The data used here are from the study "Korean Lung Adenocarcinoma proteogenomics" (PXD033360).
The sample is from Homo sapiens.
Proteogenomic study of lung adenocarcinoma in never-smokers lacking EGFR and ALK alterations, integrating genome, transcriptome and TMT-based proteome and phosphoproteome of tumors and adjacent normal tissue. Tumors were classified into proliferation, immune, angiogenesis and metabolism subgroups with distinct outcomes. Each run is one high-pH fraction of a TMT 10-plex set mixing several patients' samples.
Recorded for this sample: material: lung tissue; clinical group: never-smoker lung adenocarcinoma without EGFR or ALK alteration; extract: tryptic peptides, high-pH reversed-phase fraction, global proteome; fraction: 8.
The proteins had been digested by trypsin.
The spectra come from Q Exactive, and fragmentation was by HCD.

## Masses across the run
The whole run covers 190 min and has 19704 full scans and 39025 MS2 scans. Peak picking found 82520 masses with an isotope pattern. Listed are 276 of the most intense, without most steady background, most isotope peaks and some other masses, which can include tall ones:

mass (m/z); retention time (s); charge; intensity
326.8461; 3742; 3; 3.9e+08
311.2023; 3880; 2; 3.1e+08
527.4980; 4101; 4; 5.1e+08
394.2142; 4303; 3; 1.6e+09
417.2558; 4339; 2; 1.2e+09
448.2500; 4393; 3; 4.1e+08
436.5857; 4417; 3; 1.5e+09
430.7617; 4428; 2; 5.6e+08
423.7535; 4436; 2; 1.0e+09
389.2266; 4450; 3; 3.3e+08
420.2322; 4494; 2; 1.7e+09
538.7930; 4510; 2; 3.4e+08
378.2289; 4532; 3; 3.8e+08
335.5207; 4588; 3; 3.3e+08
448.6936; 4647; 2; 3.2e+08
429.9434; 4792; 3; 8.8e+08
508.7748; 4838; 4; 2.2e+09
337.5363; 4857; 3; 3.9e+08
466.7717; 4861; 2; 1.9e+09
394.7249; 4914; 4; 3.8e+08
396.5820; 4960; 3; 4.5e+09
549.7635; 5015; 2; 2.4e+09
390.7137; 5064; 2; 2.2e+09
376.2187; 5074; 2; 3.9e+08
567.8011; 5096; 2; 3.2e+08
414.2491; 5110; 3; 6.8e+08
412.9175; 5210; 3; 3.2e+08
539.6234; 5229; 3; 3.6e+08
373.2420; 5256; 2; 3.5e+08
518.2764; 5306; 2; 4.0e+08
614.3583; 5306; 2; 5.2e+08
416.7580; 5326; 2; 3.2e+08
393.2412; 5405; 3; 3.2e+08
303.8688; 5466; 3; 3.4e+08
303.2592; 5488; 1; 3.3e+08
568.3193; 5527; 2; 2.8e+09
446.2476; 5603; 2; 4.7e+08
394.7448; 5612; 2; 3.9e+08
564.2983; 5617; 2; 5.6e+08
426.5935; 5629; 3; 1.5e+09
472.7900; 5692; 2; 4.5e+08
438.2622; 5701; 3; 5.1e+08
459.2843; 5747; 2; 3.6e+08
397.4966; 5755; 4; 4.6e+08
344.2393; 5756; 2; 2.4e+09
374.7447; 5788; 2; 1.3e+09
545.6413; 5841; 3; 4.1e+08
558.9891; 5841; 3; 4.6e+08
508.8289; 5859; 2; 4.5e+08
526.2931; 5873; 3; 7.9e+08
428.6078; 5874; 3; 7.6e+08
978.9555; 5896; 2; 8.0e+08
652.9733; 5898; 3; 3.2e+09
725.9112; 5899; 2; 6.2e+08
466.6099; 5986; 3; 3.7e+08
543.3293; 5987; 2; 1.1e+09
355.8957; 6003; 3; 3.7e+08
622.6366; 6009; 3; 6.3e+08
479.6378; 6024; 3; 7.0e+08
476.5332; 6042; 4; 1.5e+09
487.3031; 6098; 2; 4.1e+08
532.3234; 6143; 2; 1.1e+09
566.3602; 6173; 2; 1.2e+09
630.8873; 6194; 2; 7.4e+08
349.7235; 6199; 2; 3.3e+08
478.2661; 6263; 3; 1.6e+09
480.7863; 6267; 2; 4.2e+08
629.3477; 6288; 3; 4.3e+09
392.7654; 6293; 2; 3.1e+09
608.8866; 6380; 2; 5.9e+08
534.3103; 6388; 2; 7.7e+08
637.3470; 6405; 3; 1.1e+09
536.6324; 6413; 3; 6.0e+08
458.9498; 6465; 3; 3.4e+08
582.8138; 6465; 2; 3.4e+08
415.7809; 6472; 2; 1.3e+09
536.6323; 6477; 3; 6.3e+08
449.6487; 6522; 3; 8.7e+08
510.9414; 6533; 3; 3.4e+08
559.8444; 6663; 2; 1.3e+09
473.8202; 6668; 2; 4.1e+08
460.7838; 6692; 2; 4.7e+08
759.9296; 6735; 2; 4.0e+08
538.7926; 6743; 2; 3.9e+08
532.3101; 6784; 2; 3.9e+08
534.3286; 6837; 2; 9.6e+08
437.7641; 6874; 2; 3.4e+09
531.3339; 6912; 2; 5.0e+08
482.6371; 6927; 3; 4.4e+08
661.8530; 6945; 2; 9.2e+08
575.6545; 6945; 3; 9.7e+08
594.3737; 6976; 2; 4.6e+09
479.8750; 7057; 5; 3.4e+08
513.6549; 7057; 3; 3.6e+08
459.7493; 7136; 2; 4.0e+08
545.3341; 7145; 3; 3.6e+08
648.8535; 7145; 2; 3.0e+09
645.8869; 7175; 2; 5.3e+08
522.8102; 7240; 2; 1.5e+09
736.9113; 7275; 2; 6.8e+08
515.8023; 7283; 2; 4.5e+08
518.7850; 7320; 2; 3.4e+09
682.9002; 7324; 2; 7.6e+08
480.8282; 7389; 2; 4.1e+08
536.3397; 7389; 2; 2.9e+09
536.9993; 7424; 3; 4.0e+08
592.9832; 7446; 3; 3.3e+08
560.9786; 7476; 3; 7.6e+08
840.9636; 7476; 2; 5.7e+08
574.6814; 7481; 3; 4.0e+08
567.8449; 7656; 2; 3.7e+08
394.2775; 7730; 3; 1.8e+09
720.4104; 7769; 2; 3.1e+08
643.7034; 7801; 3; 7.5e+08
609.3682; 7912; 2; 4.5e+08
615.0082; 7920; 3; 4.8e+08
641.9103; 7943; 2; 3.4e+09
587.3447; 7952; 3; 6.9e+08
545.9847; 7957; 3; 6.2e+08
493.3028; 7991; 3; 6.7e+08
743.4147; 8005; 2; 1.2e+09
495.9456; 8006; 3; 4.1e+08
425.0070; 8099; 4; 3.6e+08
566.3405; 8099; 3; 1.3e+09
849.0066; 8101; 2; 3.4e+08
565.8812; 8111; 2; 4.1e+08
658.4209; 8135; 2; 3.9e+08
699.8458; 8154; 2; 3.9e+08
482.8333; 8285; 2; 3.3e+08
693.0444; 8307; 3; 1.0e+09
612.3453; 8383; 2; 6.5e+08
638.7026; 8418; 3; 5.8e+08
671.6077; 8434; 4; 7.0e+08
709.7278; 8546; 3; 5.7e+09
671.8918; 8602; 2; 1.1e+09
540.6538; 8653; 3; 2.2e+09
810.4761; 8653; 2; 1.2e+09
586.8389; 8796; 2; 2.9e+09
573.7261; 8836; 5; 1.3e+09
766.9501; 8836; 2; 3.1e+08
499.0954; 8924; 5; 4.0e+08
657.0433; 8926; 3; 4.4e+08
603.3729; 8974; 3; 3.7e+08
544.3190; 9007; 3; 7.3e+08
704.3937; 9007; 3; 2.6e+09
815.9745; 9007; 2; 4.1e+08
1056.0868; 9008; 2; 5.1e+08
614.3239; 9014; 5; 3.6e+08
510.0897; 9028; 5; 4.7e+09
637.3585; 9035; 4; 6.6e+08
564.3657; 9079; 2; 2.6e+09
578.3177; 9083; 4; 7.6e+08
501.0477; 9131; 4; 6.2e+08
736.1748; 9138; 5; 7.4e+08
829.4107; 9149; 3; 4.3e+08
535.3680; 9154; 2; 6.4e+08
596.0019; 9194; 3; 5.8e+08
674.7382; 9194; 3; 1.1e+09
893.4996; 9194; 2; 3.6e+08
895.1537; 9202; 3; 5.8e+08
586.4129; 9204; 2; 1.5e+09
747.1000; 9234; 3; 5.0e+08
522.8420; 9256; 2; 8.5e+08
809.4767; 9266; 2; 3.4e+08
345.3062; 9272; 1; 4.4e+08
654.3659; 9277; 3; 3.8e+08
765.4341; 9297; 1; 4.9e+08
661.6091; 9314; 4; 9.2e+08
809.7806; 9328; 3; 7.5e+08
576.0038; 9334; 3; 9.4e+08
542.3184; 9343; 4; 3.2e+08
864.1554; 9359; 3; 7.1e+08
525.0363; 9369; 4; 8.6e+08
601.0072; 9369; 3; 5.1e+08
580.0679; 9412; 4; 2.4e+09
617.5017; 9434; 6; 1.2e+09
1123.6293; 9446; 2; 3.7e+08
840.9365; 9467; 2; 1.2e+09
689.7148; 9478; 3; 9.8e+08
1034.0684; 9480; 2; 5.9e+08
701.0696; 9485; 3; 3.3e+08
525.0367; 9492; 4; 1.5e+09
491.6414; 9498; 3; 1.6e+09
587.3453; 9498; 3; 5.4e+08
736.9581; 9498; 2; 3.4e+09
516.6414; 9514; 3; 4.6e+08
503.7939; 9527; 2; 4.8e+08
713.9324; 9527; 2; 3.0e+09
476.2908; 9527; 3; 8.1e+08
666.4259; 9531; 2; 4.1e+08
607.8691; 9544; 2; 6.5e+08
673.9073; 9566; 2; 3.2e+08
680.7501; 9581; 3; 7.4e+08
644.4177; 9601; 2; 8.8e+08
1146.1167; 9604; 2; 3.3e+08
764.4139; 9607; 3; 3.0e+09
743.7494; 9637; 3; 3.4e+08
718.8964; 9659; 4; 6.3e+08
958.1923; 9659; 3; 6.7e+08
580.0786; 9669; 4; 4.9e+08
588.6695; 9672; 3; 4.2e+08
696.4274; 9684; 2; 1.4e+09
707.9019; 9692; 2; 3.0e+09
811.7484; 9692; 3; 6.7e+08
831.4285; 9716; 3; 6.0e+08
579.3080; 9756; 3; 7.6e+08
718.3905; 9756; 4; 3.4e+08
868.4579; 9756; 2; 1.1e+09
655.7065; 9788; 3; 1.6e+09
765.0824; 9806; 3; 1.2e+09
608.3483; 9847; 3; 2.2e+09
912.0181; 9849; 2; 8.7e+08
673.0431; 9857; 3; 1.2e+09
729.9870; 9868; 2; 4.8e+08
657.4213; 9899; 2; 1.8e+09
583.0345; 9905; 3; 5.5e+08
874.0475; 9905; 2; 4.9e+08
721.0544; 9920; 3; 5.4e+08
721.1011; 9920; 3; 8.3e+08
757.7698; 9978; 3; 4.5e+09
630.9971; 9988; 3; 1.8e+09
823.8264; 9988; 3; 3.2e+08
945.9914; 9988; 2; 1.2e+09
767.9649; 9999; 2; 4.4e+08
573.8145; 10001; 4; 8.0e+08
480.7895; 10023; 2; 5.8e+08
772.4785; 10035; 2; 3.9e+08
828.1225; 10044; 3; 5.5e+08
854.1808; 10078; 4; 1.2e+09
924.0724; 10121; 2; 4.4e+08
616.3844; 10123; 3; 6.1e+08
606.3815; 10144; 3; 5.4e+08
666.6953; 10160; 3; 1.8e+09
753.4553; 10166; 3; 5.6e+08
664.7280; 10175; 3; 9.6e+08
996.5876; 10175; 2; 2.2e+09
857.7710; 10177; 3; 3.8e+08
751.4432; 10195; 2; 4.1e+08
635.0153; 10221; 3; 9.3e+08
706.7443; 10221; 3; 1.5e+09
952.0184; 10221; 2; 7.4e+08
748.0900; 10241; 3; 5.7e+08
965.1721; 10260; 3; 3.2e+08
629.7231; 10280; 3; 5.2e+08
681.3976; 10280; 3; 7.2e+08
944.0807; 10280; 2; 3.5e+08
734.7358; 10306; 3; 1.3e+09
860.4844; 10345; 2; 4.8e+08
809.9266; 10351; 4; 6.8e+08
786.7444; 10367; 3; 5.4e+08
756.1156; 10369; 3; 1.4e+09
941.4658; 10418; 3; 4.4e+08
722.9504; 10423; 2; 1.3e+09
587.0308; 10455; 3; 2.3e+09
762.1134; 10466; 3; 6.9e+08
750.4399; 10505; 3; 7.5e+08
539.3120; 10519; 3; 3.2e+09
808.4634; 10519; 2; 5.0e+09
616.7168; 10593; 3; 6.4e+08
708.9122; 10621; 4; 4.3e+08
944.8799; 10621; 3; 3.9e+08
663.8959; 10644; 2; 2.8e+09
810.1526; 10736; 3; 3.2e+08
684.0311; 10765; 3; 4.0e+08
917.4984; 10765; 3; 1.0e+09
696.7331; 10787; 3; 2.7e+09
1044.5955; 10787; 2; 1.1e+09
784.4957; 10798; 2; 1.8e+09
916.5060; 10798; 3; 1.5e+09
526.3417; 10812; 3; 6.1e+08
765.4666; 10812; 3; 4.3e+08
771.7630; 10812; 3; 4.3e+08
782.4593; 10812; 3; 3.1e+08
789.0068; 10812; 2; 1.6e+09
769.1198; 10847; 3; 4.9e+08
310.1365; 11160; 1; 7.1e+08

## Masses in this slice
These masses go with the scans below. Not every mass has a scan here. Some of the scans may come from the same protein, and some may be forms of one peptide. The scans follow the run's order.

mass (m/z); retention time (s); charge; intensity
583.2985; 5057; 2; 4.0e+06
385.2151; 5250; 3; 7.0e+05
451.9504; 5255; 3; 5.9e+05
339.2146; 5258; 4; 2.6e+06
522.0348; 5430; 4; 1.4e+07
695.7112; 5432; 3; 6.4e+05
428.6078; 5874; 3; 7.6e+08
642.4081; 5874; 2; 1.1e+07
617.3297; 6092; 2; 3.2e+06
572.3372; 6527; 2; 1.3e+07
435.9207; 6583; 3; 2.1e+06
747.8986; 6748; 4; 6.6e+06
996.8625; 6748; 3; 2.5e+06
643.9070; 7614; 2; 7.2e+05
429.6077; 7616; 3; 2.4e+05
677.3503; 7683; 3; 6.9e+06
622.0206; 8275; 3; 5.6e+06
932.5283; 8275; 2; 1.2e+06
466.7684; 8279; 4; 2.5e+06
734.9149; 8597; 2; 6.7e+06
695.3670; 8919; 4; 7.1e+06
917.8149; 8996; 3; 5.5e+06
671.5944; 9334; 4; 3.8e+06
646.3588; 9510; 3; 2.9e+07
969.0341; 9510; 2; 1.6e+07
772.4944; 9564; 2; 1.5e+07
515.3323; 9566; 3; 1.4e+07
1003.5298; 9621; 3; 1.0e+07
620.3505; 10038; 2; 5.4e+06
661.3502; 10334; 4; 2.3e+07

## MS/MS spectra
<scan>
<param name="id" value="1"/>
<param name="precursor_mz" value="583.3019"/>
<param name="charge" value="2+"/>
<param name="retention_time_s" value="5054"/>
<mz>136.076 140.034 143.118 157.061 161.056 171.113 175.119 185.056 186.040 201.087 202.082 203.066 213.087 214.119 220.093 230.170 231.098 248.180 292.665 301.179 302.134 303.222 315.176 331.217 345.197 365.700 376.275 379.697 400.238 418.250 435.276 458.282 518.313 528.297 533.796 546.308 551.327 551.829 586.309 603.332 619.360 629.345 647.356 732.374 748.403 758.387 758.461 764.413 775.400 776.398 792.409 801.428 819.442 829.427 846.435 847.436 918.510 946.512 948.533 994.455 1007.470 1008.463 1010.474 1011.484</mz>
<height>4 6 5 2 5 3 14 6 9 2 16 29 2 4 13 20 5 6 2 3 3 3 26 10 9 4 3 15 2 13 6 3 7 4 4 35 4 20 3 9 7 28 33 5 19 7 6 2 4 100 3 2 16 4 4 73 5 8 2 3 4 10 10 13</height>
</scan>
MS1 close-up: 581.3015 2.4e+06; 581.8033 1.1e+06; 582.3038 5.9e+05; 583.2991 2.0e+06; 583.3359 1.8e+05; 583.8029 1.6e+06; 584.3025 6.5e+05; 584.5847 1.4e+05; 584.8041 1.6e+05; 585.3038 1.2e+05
Call: [TMT6plex]-TSQTEAVNS, probability 90%
Protein: Spermatogenesis-associated serine-rich protein 2 (SPATS2, Q86XZ4)
Fragment assignments:
220.093  y2
331.217  b1
418.250  b2
546.308  b3
647.356  b4
776.398  b5
847.436  b6
946.512  b7
202.082  y2-H2O
203.066  y2-NH3
302.134  y3-NH3
400.238  b2-H2O
528.297  b3-H2O
629.345  b4-H2O
758.387  b5-H2O
829.427  b6-H2O
303.222  a1
518.313  a3
619.360  a4
748.403  a5
819.442  a6
918.510  a7
143.118  internal-AV-CO
171.113  internal-AV
201.087  internal-EA
213.087  internal-TE-H2O
214.119  internal-VN
231.098  internal-TE
230.170  whole tag

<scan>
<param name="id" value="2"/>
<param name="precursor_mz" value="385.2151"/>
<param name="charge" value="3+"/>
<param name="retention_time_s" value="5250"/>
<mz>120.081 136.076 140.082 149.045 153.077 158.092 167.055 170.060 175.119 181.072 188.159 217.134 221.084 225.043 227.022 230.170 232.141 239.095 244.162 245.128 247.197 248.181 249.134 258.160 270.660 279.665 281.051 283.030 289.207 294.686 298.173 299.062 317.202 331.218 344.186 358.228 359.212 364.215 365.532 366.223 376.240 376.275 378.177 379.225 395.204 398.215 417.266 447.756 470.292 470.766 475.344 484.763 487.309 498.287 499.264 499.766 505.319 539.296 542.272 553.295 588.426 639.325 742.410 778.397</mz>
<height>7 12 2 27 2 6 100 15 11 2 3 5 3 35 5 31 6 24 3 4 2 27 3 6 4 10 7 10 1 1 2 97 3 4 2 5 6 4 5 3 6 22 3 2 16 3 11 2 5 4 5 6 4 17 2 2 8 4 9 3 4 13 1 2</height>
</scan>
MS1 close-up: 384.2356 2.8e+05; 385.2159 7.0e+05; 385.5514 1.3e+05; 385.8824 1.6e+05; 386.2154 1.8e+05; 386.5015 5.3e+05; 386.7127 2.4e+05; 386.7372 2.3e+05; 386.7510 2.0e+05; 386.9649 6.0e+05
Call: [TMT6plex]-ERPFYGR, probability 99%
Protein: Nucleoside diphosphate kinase 3 (NME3, Q13232)
Fragment assignments:
175.119  y1
232.141  y2
395.204  y3
542.272  y4
639.325  y5
398.215  y6^2+
359.212  b1
258.160  b2^2+
158.092  y1-NH3
378.177  y3-NH3
778.397  y6-NH3
498.287  b2-NH3
298.173  b3-NH3^2+
742.410  b4-NH3
331.218  a1
120.081  Imm-F
136.076  Imm-Y
230.170  whole tag

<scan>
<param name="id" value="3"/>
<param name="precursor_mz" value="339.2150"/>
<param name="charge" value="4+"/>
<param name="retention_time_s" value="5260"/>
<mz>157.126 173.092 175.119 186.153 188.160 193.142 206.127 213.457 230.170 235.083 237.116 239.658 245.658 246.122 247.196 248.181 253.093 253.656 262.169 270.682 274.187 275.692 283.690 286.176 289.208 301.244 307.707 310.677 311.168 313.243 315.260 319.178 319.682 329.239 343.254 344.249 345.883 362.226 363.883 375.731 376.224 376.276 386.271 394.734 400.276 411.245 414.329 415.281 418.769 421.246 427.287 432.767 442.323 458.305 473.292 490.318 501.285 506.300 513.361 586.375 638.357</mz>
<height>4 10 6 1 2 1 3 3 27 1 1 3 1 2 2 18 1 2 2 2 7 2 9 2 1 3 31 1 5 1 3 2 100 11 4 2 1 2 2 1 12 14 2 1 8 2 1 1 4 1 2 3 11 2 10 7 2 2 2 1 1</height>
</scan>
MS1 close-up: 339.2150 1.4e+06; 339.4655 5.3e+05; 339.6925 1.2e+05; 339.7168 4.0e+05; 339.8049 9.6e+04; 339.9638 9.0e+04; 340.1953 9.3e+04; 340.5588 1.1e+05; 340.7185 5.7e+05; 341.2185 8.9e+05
Call: [TMT6plex]-RHDLLNK[TMT6plex], probability 99%
Protein: Intraflagellar transport protein 140 homolog (IFT140, Q96RY7)
Fragment assignments:
376.276  y1
490.318  y2
386.271  b1
262.169  b2^2+
638.357  b3
319.682  b3^2+
213.457  b3^3+
376.224  b4^2+
432.767  b5^2+
473.292  y2-NH3
586.375  y3-NH3
506.300  b2-NH3
253.656  b2-NH3^2+
310.677  b3-H2O^2+
311.168  b3-NH3^2+
253.093  internal-HD
230.170  whole tag

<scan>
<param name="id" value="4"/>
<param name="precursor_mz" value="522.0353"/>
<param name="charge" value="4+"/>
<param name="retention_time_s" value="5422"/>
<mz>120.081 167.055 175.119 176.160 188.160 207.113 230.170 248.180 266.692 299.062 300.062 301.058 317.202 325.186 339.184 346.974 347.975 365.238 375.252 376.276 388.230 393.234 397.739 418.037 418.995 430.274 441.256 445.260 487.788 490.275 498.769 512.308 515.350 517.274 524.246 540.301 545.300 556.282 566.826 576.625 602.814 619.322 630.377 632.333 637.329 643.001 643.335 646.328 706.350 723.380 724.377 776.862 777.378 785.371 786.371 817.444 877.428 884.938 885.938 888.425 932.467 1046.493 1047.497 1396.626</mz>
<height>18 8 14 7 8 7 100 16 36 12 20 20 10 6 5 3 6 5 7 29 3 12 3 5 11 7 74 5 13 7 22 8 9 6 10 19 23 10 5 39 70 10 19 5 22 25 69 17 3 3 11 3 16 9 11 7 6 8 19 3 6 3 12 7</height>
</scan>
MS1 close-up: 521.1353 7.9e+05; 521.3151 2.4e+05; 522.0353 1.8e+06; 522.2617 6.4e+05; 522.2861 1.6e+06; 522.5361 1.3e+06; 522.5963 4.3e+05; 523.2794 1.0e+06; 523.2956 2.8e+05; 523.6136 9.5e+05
Call: [TMT6plex]-SQGK[TMT6plex]DDDSFDRK[TMT6plex], probability 99%
Protein: Melanophilin (MLPH, Q9BV36)
Fragment assignments:
376.276  y1
266.692  y2^2+
397.739  y4^2+
441.256  y5^2+
498.769  y6^2+
556.282  y7^2+
317.202  b1
445.260  b2
430.274  b4^2+
487.788  b5^2+
545.300  b6^2+
602.814  b7^2+
646.328  b8^2+
777.378  b10^2+
515.350  y2-NH3
630.377  y3-NH3
637.329  b8-H2O^2+
120.081  Imm-F
230.170  whole tag

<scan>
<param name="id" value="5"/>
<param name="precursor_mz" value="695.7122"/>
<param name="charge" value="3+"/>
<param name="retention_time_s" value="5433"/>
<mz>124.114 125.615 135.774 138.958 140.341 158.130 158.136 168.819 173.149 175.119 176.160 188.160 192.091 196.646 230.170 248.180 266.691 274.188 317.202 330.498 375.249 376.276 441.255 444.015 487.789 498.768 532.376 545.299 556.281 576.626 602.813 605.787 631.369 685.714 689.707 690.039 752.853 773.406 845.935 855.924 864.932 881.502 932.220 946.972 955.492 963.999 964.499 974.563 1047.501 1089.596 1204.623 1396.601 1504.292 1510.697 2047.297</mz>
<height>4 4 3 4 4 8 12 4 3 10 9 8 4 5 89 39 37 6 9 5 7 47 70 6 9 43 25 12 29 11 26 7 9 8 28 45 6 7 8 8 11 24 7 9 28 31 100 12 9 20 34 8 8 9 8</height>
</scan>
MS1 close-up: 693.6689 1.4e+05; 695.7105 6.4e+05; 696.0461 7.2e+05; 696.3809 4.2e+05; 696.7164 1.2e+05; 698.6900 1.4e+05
Same neutral mass as scan 4, at another charge and at about the same time. Recurring here: scan 4's b5^2+, b6^2+, b7^2+, y1, y2^2+, y5^2+, y6^2+ and y7^2+.
Call: [TMT6plex]-SQGK[TMT6plex]DDDSFDRK[TMT6plex], probability 99%
Protein: Melanophilin (MLPH, Q9BV36)
Fragment assignments:
376.276  y1
532.376  y2
266.691  y2^2+
881.502  y5
441.255  y5^2+
498.768  y6^2+
556.281  y7^2+
317.202  b1
974.563  b5
487.789  b5^2+
1089.596  b6
545.299  b6^2+
1204.623  b7
602.813  b7^2+
689.707  precursor-H2O^3+
690.039  precursor-NH3^3+
230.170  whole tag

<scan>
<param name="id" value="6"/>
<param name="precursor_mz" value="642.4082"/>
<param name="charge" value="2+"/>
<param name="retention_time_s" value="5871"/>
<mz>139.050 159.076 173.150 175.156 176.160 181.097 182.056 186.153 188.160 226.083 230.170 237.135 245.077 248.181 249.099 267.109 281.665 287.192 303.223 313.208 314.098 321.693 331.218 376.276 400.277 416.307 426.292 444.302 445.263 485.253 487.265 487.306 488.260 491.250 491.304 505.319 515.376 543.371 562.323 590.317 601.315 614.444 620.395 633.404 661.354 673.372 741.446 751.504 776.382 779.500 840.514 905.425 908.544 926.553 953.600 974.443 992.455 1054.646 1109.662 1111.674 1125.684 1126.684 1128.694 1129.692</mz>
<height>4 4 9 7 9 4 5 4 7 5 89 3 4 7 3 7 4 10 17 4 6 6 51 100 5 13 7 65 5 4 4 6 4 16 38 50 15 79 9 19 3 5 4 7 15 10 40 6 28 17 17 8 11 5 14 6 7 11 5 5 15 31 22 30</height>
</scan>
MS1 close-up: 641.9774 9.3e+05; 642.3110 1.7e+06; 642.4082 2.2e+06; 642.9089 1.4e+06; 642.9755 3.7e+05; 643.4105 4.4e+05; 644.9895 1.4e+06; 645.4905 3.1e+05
Call: [TMT6plex]-TLVVHEK[TMT6plex], probability 95%
Protein: Superoxide dismutase [Cu-Zn] (SOD1, P00441)
Fragment assignments:
376.276  y1
505.319  y2
741.446  y4
840.514  y5
953.600  y6
331.218  b1
444.302  b2
543.371  b3
779.500  b5
908.544  b6
487.306  y2-H2O
426.292  b2-H2O
303.223  a1
416.307  a2
515.376  a3
751.504  a5
633.404  precursor-H2O^2+
237.135  internal-VH
249.099  internal-HE-H2O
267.109  internal-HE
230.170  whole tag

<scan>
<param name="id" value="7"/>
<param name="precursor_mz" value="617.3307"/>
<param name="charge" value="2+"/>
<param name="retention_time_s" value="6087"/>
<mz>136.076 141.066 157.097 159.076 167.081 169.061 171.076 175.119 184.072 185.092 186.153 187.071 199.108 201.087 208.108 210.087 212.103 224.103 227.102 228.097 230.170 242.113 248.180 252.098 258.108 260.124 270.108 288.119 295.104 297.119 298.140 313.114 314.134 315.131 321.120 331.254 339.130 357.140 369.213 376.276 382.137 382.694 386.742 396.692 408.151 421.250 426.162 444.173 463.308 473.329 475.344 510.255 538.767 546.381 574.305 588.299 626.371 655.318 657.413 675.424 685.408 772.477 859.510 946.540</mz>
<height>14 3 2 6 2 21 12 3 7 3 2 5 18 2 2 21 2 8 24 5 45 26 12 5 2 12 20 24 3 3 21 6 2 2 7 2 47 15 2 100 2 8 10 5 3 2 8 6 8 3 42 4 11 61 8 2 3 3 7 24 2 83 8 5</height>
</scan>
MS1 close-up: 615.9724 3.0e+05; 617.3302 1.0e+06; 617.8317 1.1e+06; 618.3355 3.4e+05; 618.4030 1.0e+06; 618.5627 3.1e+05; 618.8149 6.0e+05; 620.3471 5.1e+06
Call: [Acetyl]-SGTSSPEAVK[TMT6plex], probability 99%
Protein: Protein MON2 homolog (MON2, Q7Z3U7)
Fragment assignments:
376.276  y1
475.344  y2
546.381  y3
675.424  y4
772.477  y5
386.742  y5^2+
859.510  y6
946.540  y7
187.071  b2
288.119  b3
657.413  y4-H2O
421.250  y6-H2O^2+
169.061  b2-H2O
270.108  b3-H2O
357.140  b4-H2O
444.173  b5-H2O
159.076  a2
260.124  a3
157.097  internal-SP-CO
167.081  internal-SP-H2O
185.092  internal-SP
199.108  internal-PE-CO
201.087  internal-EA
227.102  internal-PE
298.140  internal-PEA
314.134  internal-SPE
230.170  whole tag

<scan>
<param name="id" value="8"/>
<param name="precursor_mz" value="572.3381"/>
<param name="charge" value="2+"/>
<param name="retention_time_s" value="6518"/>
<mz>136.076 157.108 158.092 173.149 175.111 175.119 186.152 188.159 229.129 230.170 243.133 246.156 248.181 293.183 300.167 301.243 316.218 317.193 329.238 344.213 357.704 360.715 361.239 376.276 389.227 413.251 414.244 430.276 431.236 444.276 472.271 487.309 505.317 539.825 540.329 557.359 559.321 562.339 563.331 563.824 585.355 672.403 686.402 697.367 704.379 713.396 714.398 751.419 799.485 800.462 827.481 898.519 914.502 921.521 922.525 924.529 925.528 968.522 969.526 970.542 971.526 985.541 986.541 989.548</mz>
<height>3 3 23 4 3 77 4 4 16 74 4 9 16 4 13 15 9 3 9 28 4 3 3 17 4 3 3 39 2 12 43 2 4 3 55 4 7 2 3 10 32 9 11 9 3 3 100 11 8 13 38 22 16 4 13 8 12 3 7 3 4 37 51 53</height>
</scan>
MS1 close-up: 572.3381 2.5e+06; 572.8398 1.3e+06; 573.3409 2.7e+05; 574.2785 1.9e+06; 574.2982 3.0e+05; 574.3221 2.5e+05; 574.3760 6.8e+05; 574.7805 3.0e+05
Call: [TMT6plex]-NQLELAAR, probability 99%
Protein: Mitochondrial inner membrane protein OXA1L (OXA1L, Q15070)
Fragment assignments:
175.119  y1
246.156  y2
317.193  y3
430.276  y4
559.321  y5
672.403  y6
800.462  y7
344.213  b1
472.271  b2
585.355  b3
714.398  b4
827.481  b5
898.519  b6
157.108  y1-H2O
158.092  y1-NH3
229.129  y2-NH3
300.167  y3-NH3
413.251  y4-NH3
697.367  b4-NH3
316.218  a1
444.276  a2
557.359  a3
686.402  a4
799.485  a5
563.331  precursor-H2O^2+
563.824  precursor-NH3^2+
243.133  internal-LE
230.170  whole tag

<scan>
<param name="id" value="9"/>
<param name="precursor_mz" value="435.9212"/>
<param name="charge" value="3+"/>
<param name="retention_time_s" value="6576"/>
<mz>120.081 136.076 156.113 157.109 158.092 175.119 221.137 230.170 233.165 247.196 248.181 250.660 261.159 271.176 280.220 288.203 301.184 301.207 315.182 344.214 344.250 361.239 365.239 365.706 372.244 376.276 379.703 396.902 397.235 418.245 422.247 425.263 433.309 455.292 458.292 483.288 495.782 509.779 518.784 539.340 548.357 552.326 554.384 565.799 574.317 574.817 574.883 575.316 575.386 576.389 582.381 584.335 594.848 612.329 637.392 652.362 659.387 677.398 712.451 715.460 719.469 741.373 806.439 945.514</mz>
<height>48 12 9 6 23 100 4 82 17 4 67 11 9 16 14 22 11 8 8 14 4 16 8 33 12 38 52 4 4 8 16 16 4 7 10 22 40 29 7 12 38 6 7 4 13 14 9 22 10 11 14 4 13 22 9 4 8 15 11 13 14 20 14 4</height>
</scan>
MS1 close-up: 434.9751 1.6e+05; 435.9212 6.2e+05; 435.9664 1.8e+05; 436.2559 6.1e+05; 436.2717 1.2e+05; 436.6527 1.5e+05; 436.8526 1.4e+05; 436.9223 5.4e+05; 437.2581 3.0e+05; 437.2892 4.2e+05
Call: [TMT6plex]-NREELFLR, probability 99%
Protein: Phospholipid-transporting ATPase IG (ATP11C, Q8NB49)
Fragment assignments:
175.119  y1
288.203  y2
548.357  y4
677.398  y5
806.439  y6
344.214  b1
250.660  b2^2+
315.182  b3^2+
379.703  b4^2+
509.779  b6^2+
157.109  y1-H2O
158.092  y1-NH3
271.176  y2-NH3
418.245  y3-NH3
659.387  y5-H2O
945.514  y7-NH3
483.288  b2-NH3
612.329  b3-NH3
741.373  b4-NH3
233.165  internal-LF-CO
261.159  internal-LF
120.081  Imm-F
230.170  whole tag

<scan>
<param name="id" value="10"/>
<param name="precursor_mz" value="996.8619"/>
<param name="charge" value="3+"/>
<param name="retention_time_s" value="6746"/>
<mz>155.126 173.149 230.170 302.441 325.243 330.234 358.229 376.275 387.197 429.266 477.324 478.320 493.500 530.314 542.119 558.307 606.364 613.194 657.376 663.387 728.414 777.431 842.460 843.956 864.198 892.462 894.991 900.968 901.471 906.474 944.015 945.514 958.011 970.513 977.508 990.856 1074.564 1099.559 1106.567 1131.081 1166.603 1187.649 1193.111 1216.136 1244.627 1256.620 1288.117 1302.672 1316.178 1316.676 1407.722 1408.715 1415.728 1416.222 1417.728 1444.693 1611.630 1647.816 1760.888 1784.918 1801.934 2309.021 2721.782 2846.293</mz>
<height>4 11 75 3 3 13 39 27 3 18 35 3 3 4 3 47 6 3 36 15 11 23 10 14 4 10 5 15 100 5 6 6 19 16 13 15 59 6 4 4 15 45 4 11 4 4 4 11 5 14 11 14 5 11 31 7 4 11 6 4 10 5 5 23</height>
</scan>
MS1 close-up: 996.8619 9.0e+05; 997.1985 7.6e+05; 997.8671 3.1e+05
Call: [TMT6plex]-QAEVANQETK[TMT6plex]EDLPAENGETK[TMT6plex], probability 99%
Protein: Non-histone chromosomal protein HMG-14 (HMGN1, P05114)
Fragment assignments:
376.275  y1
477.324  y2
606.364  y3
663.387  y4
777.431  y5
906.474  y6
977.508  y7
1074.564  y8
1187.649  y9
1302.672  y10
894.991  y12^2+
945.514  y13^2+
1131.081  y16^2+
1166.603  y17^2+
1216.136  y18^2+
1316.178  y20^2+
358.229  b1
429.266  b2
558.307  b3
657.376  b4
728.414  b5
842.460  b6
970.513  b7
1099.559  b8
843.956  b11^2+
1801.934  b12
901.471  b12^2+
958.011  b13^2+
1106.567  b16^2+
1256.620  b19^2+
1784.918  b12-NH3
892.462  b12-H2O^2+
330.234  a1
530.314  a3
990.856  precursor-H2O^3+
230.170  whole tag
1316.676  y20^2+ iso1

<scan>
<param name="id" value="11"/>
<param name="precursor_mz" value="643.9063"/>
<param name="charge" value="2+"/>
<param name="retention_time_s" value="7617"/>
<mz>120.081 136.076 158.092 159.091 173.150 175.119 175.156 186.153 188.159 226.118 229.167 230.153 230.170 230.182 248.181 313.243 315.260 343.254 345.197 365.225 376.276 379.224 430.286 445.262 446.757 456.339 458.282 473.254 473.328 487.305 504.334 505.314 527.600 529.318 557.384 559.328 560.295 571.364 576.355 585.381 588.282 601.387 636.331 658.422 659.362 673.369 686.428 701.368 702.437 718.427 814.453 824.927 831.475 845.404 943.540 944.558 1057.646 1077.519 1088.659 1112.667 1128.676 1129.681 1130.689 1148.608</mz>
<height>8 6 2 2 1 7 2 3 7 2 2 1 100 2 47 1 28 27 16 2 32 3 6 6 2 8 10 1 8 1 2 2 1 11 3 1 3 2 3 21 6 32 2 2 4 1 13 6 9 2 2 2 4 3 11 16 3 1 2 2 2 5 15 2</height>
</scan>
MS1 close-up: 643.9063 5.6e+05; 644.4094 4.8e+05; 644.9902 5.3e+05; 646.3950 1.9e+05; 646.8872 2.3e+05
Call: [TMT6plex]-ILETPQK[TMT6plex], probability 99%
Protein: Isoform 5 of Microtubule-associated protein 4 (MAP4, P27816-5) (or a close relative)
Fragment assignments:
376.276  y1
504.334  y2
601.387  y3
702.437  y4
831.475  y5
944.558  y6
343.254  b1
456.339  b2
585.381  b3
686.428  b4
487.305  y2-NH3
814.453  y5-NH3
315.260  a1
557.384  a3
230.170  whole tag

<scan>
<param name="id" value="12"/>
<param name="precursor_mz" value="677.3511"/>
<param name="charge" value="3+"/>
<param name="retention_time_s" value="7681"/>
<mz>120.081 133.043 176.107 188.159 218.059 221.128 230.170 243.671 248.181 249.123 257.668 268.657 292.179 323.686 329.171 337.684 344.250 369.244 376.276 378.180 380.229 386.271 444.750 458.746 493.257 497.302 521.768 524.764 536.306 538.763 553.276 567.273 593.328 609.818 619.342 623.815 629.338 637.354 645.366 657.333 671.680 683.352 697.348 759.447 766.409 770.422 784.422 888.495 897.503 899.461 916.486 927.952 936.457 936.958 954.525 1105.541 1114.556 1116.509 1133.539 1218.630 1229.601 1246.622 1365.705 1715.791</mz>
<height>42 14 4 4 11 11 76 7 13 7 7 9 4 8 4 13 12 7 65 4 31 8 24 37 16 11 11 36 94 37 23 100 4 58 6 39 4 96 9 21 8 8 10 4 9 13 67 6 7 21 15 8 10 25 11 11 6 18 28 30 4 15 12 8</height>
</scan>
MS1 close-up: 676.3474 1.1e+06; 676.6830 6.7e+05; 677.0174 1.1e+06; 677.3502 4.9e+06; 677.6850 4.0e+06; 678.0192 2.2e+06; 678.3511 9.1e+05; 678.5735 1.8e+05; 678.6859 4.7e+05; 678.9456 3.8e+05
Call: [TMT6plex]-RQC[Carbamidomethyl]LEC[Carbamidomethyl]GLFTC[Carbamidomethyl]K[TMT6plex], probability 99%
Protein: Melanophilin (MLPH, Q9BV36)
Fragment assignments:
376.276  y1
536.306  y2
268.657  y2^2+
637.354  y3
784.422  y4
897.503  y5
954.525  y6
1114.556  y7
386.271  b1
257.668  b2^2+
337.684  b3^2+
916.486  b5
458.746  b5^2+
538.763  b6^2+
1133.539  b7
567.273  b7^2+
1246.622  b8
623.815  b8^2+
697.348  b9^2+
619.342  y3-H2O
766.409  y4-H2O
497.302  b2-NH3
657.333  b3-NH3
329.171  b3-NH3^2+
770.422  b4-NH3
899.461  b5-NH3
1116.509  b7-NH3
1229.601  b8-NH3
888.495  a5
1105.541  a7
1218.630  a8
671.680  precursor-NH3^3+
218.059  internal-C[Carbamidomethyl]G
221.128  internal-FT-CO
249.123  internal-FT
120.081  Imm-F
133.043  Imm-C(cam)
230.170  whole tag

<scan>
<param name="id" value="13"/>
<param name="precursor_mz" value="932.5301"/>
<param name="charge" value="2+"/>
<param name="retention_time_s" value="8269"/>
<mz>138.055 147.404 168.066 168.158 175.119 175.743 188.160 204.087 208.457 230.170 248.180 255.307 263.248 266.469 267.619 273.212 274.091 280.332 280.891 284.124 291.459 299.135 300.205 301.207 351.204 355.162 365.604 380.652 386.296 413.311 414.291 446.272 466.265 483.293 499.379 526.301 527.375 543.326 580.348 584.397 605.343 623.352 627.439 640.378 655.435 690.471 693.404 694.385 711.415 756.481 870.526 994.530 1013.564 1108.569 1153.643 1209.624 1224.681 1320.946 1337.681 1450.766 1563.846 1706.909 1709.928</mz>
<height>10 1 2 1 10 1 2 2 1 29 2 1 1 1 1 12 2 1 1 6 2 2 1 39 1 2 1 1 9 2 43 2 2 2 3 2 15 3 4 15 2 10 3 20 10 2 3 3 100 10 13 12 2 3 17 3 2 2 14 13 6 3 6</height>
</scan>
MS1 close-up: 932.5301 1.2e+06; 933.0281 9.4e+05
Call: [TMT6plex]-ALIGATNPADAPPGTIR, probability 99%
Protein: Nucleoside diphosphate kinase 3 (NME3, Q13232)
Fragment assignments:
175.119  y1
446.272  y4
543.326  y5
640.378  y6
711.415  y7
994.530  y10
1108.569  y11
1209.624  y12
1337.681  y14
1450.766  y15
1563.846  y16
301.207  b1
414.291  b2
527.375  b3
584.397  b4
655.435  b5
756.481  b6
870.526  b7
1153.643  b10
1224.681  b11
526.301  y5-NH3
623.352  y6-NH3
693.404  y7-H2O
694.385  y7-NH3
273.212  a1
386.296  a2
499.379  a3
627.439  a5
284.124  internal-PAD
355.162  internal-PADA
466.265  internal-PPGTI
230.170  whole tag

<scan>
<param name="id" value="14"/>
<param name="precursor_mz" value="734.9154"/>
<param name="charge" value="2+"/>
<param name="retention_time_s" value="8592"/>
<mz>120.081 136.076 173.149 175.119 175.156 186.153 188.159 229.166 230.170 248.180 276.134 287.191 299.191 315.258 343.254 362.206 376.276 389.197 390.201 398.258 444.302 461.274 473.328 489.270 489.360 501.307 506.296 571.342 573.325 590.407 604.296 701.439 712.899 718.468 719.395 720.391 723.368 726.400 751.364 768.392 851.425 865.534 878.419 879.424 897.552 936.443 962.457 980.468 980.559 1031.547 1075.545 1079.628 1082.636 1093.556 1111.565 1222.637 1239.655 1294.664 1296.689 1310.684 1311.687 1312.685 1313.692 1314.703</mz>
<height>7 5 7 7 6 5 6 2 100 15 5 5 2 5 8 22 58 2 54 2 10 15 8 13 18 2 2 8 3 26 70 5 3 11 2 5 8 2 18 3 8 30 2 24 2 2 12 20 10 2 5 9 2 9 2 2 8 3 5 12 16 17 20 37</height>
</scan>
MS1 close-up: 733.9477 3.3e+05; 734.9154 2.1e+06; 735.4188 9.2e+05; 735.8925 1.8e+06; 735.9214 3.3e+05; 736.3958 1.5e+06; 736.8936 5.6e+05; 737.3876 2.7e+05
Call: [TMT6plex]-C[Carbamidomethyl]VDFQTLK[TMT6plex], probability 99%
Protein: DNA replication licensing factor MCM5 (MCM5, P33992)
Fragment assignments:
376.276  y1
489.360  y2
590.407  y3
718.468  y4
865.534  y5
980.559  y6
1079.628  y7
390.201  b1
489.270  b2
604.296  b3
751.364  b4
879.424  b5
980.468  b6
1093.556  b7
701.439  y4-NH3
962.457  b6-H2O
1075.545  b7-H2O
362.206  a1
461.274  a2
723.368  a4
851.425  a5
726.400  precursor-NH3^2+
276.134  internal-FQ
120.081  Imm-F
230.170  whole tag

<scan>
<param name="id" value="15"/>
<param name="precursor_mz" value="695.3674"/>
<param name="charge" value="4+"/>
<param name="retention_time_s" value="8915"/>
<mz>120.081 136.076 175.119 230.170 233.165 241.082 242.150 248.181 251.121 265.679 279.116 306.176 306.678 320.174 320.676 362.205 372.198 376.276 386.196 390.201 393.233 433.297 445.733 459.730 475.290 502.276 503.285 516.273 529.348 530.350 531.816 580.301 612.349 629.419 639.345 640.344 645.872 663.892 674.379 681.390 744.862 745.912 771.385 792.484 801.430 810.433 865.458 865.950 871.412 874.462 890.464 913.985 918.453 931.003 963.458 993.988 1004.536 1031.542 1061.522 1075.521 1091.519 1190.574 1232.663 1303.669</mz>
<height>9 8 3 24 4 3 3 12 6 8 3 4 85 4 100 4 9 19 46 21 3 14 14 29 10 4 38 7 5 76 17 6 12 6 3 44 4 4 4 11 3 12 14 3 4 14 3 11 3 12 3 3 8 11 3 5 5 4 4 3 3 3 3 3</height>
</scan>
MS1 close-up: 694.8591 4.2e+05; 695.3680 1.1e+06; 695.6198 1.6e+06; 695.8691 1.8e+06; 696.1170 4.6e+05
Call: [TMT6plex]-C[Carbamidomethyl]LHMFLQEEAIDRNYVPGK[TMT6plex], probability 99%
Protein: Sorting nexin-12 (SNX12, Q9UMY4)
Fragment assignments:
376.276  y1
433.297  y2
530.350  y3
265.679  y3^2+
629.419  y4
792.484  y5
531.816  y7^2+
645.872  y9^2+
681.390  y10^2+
745.912  y11^2+
810.433  y12^2+
874.462  y13^2+
931.003  y14^2+
1004.536  y15^2+
390.201  b1
503.285  b2
640.344  b3
320.676  b3^2+
771.385  b4
386.196  b4^2+
918.453  b5
459.730  b5^2+
1031.542  b6
516.273  b6^2+
580.301  b7^2+
744.862  b10^2+
993.988  b14^2+
1075.521  b15^2+
801.430  y12-H2O^2+
865.458  y13-H2O^2+
865.950  y13-NH3^2+
362.205  a1
475.290  a2
612.349  a3
890.464  a5
242.150  internal-LQ
251.121  internal-MF-CO
279.116  internal-MF
120.081  Imm-F
136.076  Imm-Y
230.170  whole tag

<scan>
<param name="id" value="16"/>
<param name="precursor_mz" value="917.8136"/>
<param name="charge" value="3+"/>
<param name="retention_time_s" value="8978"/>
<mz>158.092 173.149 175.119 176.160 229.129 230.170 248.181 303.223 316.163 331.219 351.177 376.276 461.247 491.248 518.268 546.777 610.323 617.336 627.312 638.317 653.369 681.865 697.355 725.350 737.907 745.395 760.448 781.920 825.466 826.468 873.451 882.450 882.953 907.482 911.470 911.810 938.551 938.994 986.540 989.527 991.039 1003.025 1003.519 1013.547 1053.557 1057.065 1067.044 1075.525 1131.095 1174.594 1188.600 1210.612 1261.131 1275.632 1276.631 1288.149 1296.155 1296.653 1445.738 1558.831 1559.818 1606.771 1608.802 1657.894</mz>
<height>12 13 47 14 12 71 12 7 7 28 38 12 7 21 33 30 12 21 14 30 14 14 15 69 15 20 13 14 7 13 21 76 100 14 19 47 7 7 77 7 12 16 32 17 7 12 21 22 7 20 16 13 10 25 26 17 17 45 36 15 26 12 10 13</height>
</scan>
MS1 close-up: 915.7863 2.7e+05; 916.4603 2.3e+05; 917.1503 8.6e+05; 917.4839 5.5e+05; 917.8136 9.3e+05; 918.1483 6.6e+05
Call: [TMT6plex]-TC[Carbamidomethyl]FSPNRVIGLSSDLQQVGGASAR as its M+2 isotope, probability 99%
Protein: Eukaryotic translation initiation factor 3 subunit F (EIF3F, O00303)
Fragment assignments:
175.119  y1
461.247  y5
518.268  y6
617.336  y7
745.395  y8
873.451  y9
986.540  y10
1188.600  y12
1275.632  y13
1445.738  y15
1558.831  y16
1657.894  y17
331.219  b1
491.248  b2
638.317  b3
725.350  b4
546.777  b7^2+
737.907  b11^2+
882.450  b14^2+
938.994  b15^2+
1003.025  b16^2+
1067.044  b17^2+
1288.149  b23^2+
158.092  y1-NH3
229.129  y2-NH3
316.163  y3-NH3
1075.525  b7-NH3
1174.594  b8-NH3
303.223  a1
610.323  a3
697.355  a4
911.470  precursor-NH3^3+
230.170  whole tag
882.953  b14^2+ iso1
911.810  precursor-NH3^3+ iso1
1003.519  b16^2+ iso1
1276.631  y13 iso1

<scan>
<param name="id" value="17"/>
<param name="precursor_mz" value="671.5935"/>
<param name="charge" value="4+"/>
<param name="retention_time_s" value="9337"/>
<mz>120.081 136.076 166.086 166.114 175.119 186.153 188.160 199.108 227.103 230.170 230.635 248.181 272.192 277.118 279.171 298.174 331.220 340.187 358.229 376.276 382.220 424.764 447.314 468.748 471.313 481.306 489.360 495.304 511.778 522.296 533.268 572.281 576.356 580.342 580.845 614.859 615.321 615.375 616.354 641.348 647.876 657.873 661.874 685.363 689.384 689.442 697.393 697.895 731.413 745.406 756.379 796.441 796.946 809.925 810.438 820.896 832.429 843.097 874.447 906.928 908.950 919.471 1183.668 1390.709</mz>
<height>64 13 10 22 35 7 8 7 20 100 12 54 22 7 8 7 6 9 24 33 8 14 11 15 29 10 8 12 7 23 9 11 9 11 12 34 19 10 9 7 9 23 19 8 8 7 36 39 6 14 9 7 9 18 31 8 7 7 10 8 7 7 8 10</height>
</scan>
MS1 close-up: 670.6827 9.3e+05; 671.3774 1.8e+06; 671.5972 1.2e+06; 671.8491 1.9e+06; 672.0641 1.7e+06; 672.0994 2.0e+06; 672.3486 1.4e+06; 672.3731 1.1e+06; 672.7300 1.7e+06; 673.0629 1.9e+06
Call: [TMT6plex]-QLPFRGDEGIFEESFIEERR, probability 90%
Protein: Sorting nexin-12 (SNX12, Q9UMY4)
Fragment assignments:
175.119  y1
331.220  y2
166.114  y2^2+
230.635  y3^2+
468.748  y7^2+
533.268  y8^2+
756.379  y12^2+
820.896  y13^2+
906.928  y15^2+
358.229  b1
471.313  b2
522.296  b7^2+
745.406  b11^2+
809.925  b12^2+
874.447  b13^2+
572.281  y4-NH3
685.363  y5-NH3
832.429  y6-NH3
919.471  y7-NH3
908.950  b14-H2O^2+
120.081  Imm-F
230.170  whole tag

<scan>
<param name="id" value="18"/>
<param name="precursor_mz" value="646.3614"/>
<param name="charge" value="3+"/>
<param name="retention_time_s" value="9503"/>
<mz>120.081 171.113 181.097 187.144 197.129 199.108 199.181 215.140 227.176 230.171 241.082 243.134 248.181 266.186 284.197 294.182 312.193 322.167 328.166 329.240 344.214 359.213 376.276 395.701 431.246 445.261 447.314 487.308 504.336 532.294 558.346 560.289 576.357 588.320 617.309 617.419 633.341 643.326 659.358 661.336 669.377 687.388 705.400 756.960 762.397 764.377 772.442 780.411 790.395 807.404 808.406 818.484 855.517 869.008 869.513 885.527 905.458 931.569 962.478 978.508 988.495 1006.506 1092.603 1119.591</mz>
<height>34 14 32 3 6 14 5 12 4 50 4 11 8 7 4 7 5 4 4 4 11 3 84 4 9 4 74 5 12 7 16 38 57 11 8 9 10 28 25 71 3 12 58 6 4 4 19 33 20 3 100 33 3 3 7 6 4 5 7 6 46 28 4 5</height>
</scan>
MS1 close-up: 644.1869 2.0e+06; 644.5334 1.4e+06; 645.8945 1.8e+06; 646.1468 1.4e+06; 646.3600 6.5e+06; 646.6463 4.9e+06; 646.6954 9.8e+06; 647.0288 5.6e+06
Call: [TMT6plex]-NSETFPTILEEAK[TMT6plex], probability 99%
Protein: Protein diaphanous homolog 1 (DIAPH1, O60610)
Fragment assignments:
376.276  y1
447.314  y2
576.357  y3
705.400  y4
818.484  y5
931.569  y6
344.214  b1
431.246  b2
560.289  b3
661.336  b4
808.406  b5
905.458  b6
1006.506  b7
1119.591  b8
558.346  y3-H2O
687.388  y4-H2O
643.326  b4-H2O
790.395  b5-H2O
988.495  b7-H2O
532.294  a3
633.341  a4
780.411  a5
978.508  a7
171.113  internal-PT-CO
181.097  internal-PT-H2O
187.144  internal-TI-CO
197.129  internal-TI-H2O
199.108  internal-PT
199.181  internal-IL-CO
215.140  internal-TI
227.176  internal-IL
243.134  internal-LE
294.182  internal-PTI-H2O
312.193  internal-PTI
120.081  Imm-F
230.171  whole tag

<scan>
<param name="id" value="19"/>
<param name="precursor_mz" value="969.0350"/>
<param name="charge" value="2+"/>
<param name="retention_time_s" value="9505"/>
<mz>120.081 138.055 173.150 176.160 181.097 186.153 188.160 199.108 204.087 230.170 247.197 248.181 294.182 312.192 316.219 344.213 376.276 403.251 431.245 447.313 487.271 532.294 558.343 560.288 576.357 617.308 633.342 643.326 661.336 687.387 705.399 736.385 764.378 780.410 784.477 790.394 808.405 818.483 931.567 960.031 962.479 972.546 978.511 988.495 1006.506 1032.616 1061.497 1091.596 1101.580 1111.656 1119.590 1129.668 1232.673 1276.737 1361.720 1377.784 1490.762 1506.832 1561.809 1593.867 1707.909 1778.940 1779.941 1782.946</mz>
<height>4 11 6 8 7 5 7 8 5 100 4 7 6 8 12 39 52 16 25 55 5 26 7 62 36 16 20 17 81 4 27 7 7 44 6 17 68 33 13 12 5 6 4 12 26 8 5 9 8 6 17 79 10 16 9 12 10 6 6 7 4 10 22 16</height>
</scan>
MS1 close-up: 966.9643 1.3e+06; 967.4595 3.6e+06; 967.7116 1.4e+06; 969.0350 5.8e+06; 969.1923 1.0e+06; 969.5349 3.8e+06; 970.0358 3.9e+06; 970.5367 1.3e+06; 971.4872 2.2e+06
The same neutral mass as scan 18, at another charge and at about the same time. Recurring here: scan 18's b7, b8, y1, y2, y3, y4, y5 and y6.
Call: [TMT6plex]-NSETFPTILEEAK[TMT6plex], probability 99%
Protein: Protein diaphanous homolog 1 (DIAPH1, O60610)
Fragment assignments:
376.276  y1
447.313  y2
576.357  y3
705.399  y4
818.483  y5
931.567  y6
1032.616  y7
1129.668  y8
1276.737  y9
1377.784  y10
1506.832  y11
1593.867  y12
344.213  b1
431.245  b2
560.288  b3
661.336  b4
808.405  b5
1006.506  b7
1119.590  b8
1232.673  b9
1361.720  b10
1490.762  b11
1561.809  b12
558.343  y3-H2O
687.387  y4-H2O
1111.656  y8-H2O
643.326  b4-H2O
790.394  b5-H2O
988.495  b7-H2O
1101.580  b8-H2O
316.219  a1
403.251  a2
532.294  a3
633.342  a4
780.410  a5
978.511  a7
1091.596  a8
960.031  precursor-H2O^2+
181.097  internal-PT-H2O
199.108  internal-PT
294.182  internal-PTI-H2O
312.192  internal-PTI
120.081  Imm-F
230.170  whole tag

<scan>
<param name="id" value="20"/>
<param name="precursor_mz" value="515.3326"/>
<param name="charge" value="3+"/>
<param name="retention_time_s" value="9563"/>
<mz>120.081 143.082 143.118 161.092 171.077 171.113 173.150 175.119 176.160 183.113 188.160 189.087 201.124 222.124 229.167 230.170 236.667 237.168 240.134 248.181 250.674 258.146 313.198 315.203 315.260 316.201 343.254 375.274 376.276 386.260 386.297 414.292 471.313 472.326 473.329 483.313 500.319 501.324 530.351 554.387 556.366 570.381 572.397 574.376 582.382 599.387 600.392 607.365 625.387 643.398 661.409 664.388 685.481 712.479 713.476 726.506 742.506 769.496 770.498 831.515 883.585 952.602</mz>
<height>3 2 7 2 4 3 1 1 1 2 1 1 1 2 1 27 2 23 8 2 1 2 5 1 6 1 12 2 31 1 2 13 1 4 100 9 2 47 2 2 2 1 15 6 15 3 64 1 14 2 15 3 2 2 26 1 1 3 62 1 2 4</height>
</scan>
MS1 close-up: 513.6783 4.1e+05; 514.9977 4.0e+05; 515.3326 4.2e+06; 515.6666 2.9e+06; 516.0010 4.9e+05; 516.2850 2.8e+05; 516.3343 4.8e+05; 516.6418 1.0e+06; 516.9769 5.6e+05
Call: [TMT6plex]-IASVLGISTPK[TMT6plex], probability 99%
Protein: Protein FAM177A1 (FAM177A1, Q8N128)
Fragment assignments:
376.276  y1
473.329  y2
237.168  y2^2+
574.376  y3
661.409  y4
831.515  y6
343.254  b1
414.292  b2
501.324  b3
600.392  b4
713.476  b5
770.498  b6
883.585  b7
556.366  y3-H2O
643.398  y4-H2O
483.313  b3-H2O
582.382  b4-H2O
952.602  b8-H2O
315.260  a1
386.297  a2
572.397  a4
685.481  a5
742.506  a6
143.118  internal-LG-CO
161.092  internal-ST-CO
171.077  internal-ST-H2O
171.113  internal-LG
183.113  internal-IS-H2O
189.087  internal-ST
201.124  internal-IS
240.134  internal-ASV-H2O
258.146  internal-ASV
230.170  whole tag

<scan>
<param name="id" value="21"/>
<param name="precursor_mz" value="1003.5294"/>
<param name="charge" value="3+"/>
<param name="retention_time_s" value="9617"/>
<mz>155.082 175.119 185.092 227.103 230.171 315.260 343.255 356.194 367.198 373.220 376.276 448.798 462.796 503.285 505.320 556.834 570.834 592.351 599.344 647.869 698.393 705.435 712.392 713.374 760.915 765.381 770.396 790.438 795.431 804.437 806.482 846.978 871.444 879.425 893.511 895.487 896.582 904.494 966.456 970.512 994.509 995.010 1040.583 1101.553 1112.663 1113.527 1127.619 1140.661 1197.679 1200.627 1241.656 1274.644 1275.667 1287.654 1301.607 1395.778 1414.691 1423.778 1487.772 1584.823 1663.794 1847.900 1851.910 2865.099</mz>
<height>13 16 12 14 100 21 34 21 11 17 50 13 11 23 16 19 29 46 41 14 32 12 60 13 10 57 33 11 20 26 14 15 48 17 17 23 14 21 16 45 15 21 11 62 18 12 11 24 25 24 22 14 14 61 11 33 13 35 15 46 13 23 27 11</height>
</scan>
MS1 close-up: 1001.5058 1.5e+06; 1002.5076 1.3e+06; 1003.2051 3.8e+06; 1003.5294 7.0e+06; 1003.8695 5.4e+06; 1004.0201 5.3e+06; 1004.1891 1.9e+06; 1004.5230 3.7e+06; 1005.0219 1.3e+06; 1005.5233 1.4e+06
Call: [TMT6plex]-RLTGPGLSEGPEPSISVMVTGGPWPTR as its M+1 isotope, probability 90%
Protein: Marginal zone B- and B1-cell-specific protein (MZB1, Q8WU39)
Fragment assignments:
175.119  y1
373.220  y3
713.374  y6
770.396  y7
871.444  y8
970.512  y9
1101.553  y10
1200.627  y11
1287.654  y12
1487.772  y14
1584.823  y15
462.796  b7^2+
1140.661  b9
570.834  b9^2+
1197.679  b10
599.344  b10^2+
647.869  b11^2+
1423.778  b12
712.392  b12^2+
760.915  b13^2+
804.437  b14^2+
904.494  b16^2+
356.194  y3-NH3
795.431  b14-H2O^2+
895.487  b16-H2O^2+
1112.663  a9
1395.778  a12
155.082  internal-GP
185.092  internal-PS
227.103  internal-PE
230.171  whole tag

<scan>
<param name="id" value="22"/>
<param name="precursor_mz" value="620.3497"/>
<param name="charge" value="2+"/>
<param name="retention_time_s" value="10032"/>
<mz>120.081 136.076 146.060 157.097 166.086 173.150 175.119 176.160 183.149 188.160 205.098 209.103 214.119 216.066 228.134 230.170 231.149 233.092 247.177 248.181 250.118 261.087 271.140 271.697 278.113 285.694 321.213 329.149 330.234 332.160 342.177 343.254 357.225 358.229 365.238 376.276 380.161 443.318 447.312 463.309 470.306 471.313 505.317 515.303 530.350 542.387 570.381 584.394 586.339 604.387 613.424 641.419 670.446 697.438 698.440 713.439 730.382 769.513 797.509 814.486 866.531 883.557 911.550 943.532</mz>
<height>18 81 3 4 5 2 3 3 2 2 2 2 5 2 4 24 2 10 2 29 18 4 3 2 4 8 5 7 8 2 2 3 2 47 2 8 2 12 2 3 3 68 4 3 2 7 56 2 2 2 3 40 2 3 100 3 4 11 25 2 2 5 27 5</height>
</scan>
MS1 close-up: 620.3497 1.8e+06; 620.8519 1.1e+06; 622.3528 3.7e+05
Call: [TMT6plex]-QIVAGVNYF, probability 99%
Protein: Cystatin-C (CST3, P01034)
Fragment assignments:
166.086  y1
329.149  y2
358.229  b1
471.313  b2
570.381  b3
641.419  b4
698.440  b5
797.509  b6
911.550  b7
330.234  a1
443.318  a2
542.387  a3
613.424  a4
670.446  a5
769.513  a6
883.557  a7
157.097  internal-GV
214.119  internal-VN
228.134  internal-VAG
250.118  internal-NY-CO
271.140  internal-GVN
278.113  internal-NY
342.177  internal-AGVN
120.081  Imm-F
136.076  Imm-Y
230.170  whole tag

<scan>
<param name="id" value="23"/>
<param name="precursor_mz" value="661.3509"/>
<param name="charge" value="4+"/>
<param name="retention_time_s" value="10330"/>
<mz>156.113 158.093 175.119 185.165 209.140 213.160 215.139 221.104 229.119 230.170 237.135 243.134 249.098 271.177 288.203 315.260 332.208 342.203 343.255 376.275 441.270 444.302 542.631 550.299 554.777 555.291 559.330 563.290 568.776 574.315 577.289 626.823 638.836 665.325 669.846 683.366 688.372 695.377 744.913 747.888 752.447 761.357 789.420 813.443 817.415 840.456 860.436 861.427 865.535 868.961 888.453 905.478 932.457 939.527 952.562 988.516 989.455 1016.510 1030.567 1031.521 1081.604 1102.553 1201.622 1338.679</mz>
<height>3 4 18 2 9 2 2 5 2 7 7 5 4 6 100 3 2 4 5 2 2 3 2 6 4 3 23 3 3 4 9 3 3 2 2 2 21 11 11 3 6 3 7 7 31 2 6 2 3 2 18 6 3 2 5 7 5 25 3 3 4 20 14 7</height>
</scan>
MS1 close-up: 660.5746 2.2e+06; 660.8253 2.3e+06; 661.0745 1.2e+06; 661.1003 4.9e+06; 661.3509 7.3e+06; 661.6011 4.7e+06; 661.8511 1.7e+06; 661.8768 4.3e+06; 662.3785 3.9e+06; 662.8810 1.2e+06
Call: [TMT6plex]-LTDEEAQHVLEVVQRDFDLR as its M+1 isotope, probability 99%
Protein: Melanophilin (MLPH, Q9BV36)
Fragment assignments:
175.119  y1
288.203  y2
550.299  y4
665.325  y5
574.315  y9^2+
638.836  y10^2+
695.377  y11^2+
744.913  y12^2+
813.443  y13^2+
542.631  y13^3+
343.255  b1
444.302  b2
559.330  b3
688.372  b4
817.415  b5
888.453  b6
1016.510  b7
577.289  b8^2+
626.823  b9^2+
683.366  b10^2+
747.888  b11^2+
158.093  y1-NH3
271.177  y2-NH3
932.457  y7-NH3
1031.521  y8-NH3
868.961  y14-NH3^2+
568.776  b8-NH3^2+
315.260  a1
789.420  a5
988.516  a7
185.165  internal-VL-CO
209.140  internal-HV-CO
213.160  internal-VL
215.139  internal-LE-CO
229.119  internal-EV
237.135  internal-HV
243.134  internal-LE
342.203  internal-VLE
441.270  internal-VLEV
230.170  whole tag

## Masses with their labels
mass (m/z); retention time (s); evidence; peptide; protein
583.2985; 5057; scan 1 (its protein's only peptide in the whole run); [TMT6plex]-TSQTEAVNS; SPATS2 (rests on one peptide)
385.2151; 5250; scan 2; [TMT6plex]-ERPFYGR; NME3
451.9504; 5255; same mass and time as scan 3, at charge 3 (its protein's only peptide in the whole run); [TMT6plex]-RHDLLNK[TMT6plex]; IFT140 (rests on one peptide)
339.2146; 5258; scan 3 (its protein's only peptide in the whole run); [TMT6plex]-RHDLLNK[TMT6plex]; IFT140 (rests on one peptide)
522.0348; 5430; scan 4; [TMT6plex]-SQGK[TMT6plex]DDDSFDRK[TMT6plex]; MLPH
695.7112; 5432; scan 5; [TMT6plex]-SQGK[TMT6plex]DDDSFDRK[TMT6plex]; MLPH
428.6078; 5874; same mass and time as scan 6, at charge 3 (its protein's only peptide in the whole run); [TMT6plex]-TLVVHEK[TMT6plex]; SOD1 (rests on one peptide)
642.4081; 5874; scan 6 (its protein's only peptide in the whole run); [TMT6plex]-TLVVHEK[TMT6plex]; SOD1 (rests on one peptide)
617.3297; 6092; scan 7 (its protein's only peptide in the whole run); [Acetyl]-SGTSSPEAVK[TMT6plex]; MON2 (rests on one peptide)
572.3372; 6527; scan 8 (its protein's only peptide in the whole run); [TMT6plex]-NQLELAAR; OXA1L (rests on one peptide)
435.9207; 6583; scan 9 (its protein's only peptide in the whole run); [TMT6plex]-NREELFLR; ATP11C (rests on one peptide)
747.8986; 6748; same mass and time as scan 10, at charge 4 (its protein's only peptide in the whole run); [TMT6plex]-QAEVANQETK[TMT6plex]EDLPAENGETK[TMT6plex]; HMGN1 (rests on one peptide)
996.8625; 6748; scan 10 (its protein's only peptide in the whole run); [TMT6plex]-QAEVANQETK[TMT6plex]EDLPAENGETK[TMT6plex]; HMGN1 (rests on one peptide)
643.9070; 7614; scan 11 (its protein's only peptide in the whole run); [TMT6plex]-ILETPQK[TMT6plex]; MAP4 (or a close relative) (rests on one peptide)
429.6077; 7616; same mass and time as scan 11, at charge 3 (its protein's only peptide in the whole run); [TMT6plex]-ILETPQK[TMT6plex]; MAP4 (or a close relative) (rests on one peptide)
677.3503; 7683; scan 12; [TMT6plex]-RQC[Carbamidomethyl]LEC[Carbamidomethyl]GLFTC[Carbamidomethyl]K[TMT6plex]; MLPH
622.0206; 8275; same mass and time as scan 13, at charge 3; [TMT6plex]-ALIGATNPADAPPGTIR; NME3
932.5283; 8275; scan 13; [TMT6plex]-ALIGATNPADAPPGTIR; NME3
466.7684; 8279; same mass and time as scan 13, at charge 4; [TMT6plex]-ALIGATNPADAPPGTIR; NME3
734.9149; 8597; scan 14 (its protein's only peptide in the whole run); [TMT6plex]-C[Carbamidomethyl]VDFQTLK[TMT6plex]; MCM5 (rests on one peptide)
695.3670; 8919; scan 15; [TMT6plex]-C[Carbamidomethyl]LHMFLQEEAIDRNYVPGK[TMT6plex]; SNX12
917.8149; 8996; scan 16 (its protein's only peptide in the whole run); [TMT6plex]-TC[Carbamidomethyl]FSPNRVIGLSSDLQQVGGASAR as its M+2 isotope; EIF3F (rests on one peptide)
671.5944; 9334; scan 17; [TMT6plex]-QLPFRGDEGIFEESFIEERR; SNX12
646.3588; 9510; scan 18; [TMT6plex]-NSETFPTILEEAK[TMT6plex]; DIAPH1
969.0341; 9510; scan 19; [TMT6plex]-NSETFPTILEEAK[TMT6plex]; DIAPH1
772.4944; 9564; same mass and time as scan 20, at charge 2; [TMT6plex]-IASVLGISTPK[TMT6plex]; FAM177A1
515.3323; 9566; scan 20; [TMT6plex]-IASVLGISTPK[TMT6plex]; FAM177A1
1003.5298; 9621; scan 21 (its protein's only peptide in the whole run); [TMT6plex]-RLTGPGLSEGPEPSISVMVTGGPWPTR as its M+1 isotope; MZB1 (rests on one peptide)
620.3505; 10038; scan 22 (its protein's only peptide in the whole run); [TMT6plex]-QIVAGVNYF; CST3 (rests on one peptide)
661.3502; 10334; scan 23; [TMT6plex]-LTDEEAQHVLEVVQRDFDLR as its M+1 isotope; MLPH

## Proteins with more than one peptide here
- Scans 2 and 13: 2 peptides of Nucleoside diphosphate kinase 3 (NME3, Q13232). These scans cover residues 74-80 and 106-122 of its 169 residues.
- Scans 4, 5, 12 and 23: 3 peptides of Melanophilin (MLPH, Q9BV36). These scans cover residues 10-29, 79-90 and 557-568 of its 600 residues.
- Scans 15 and 17: 2 peptides of Sorting nexin-12 (SNX12, Q9UMY4). These scans cover residues 101-120 and 141-159 of its 162 residues.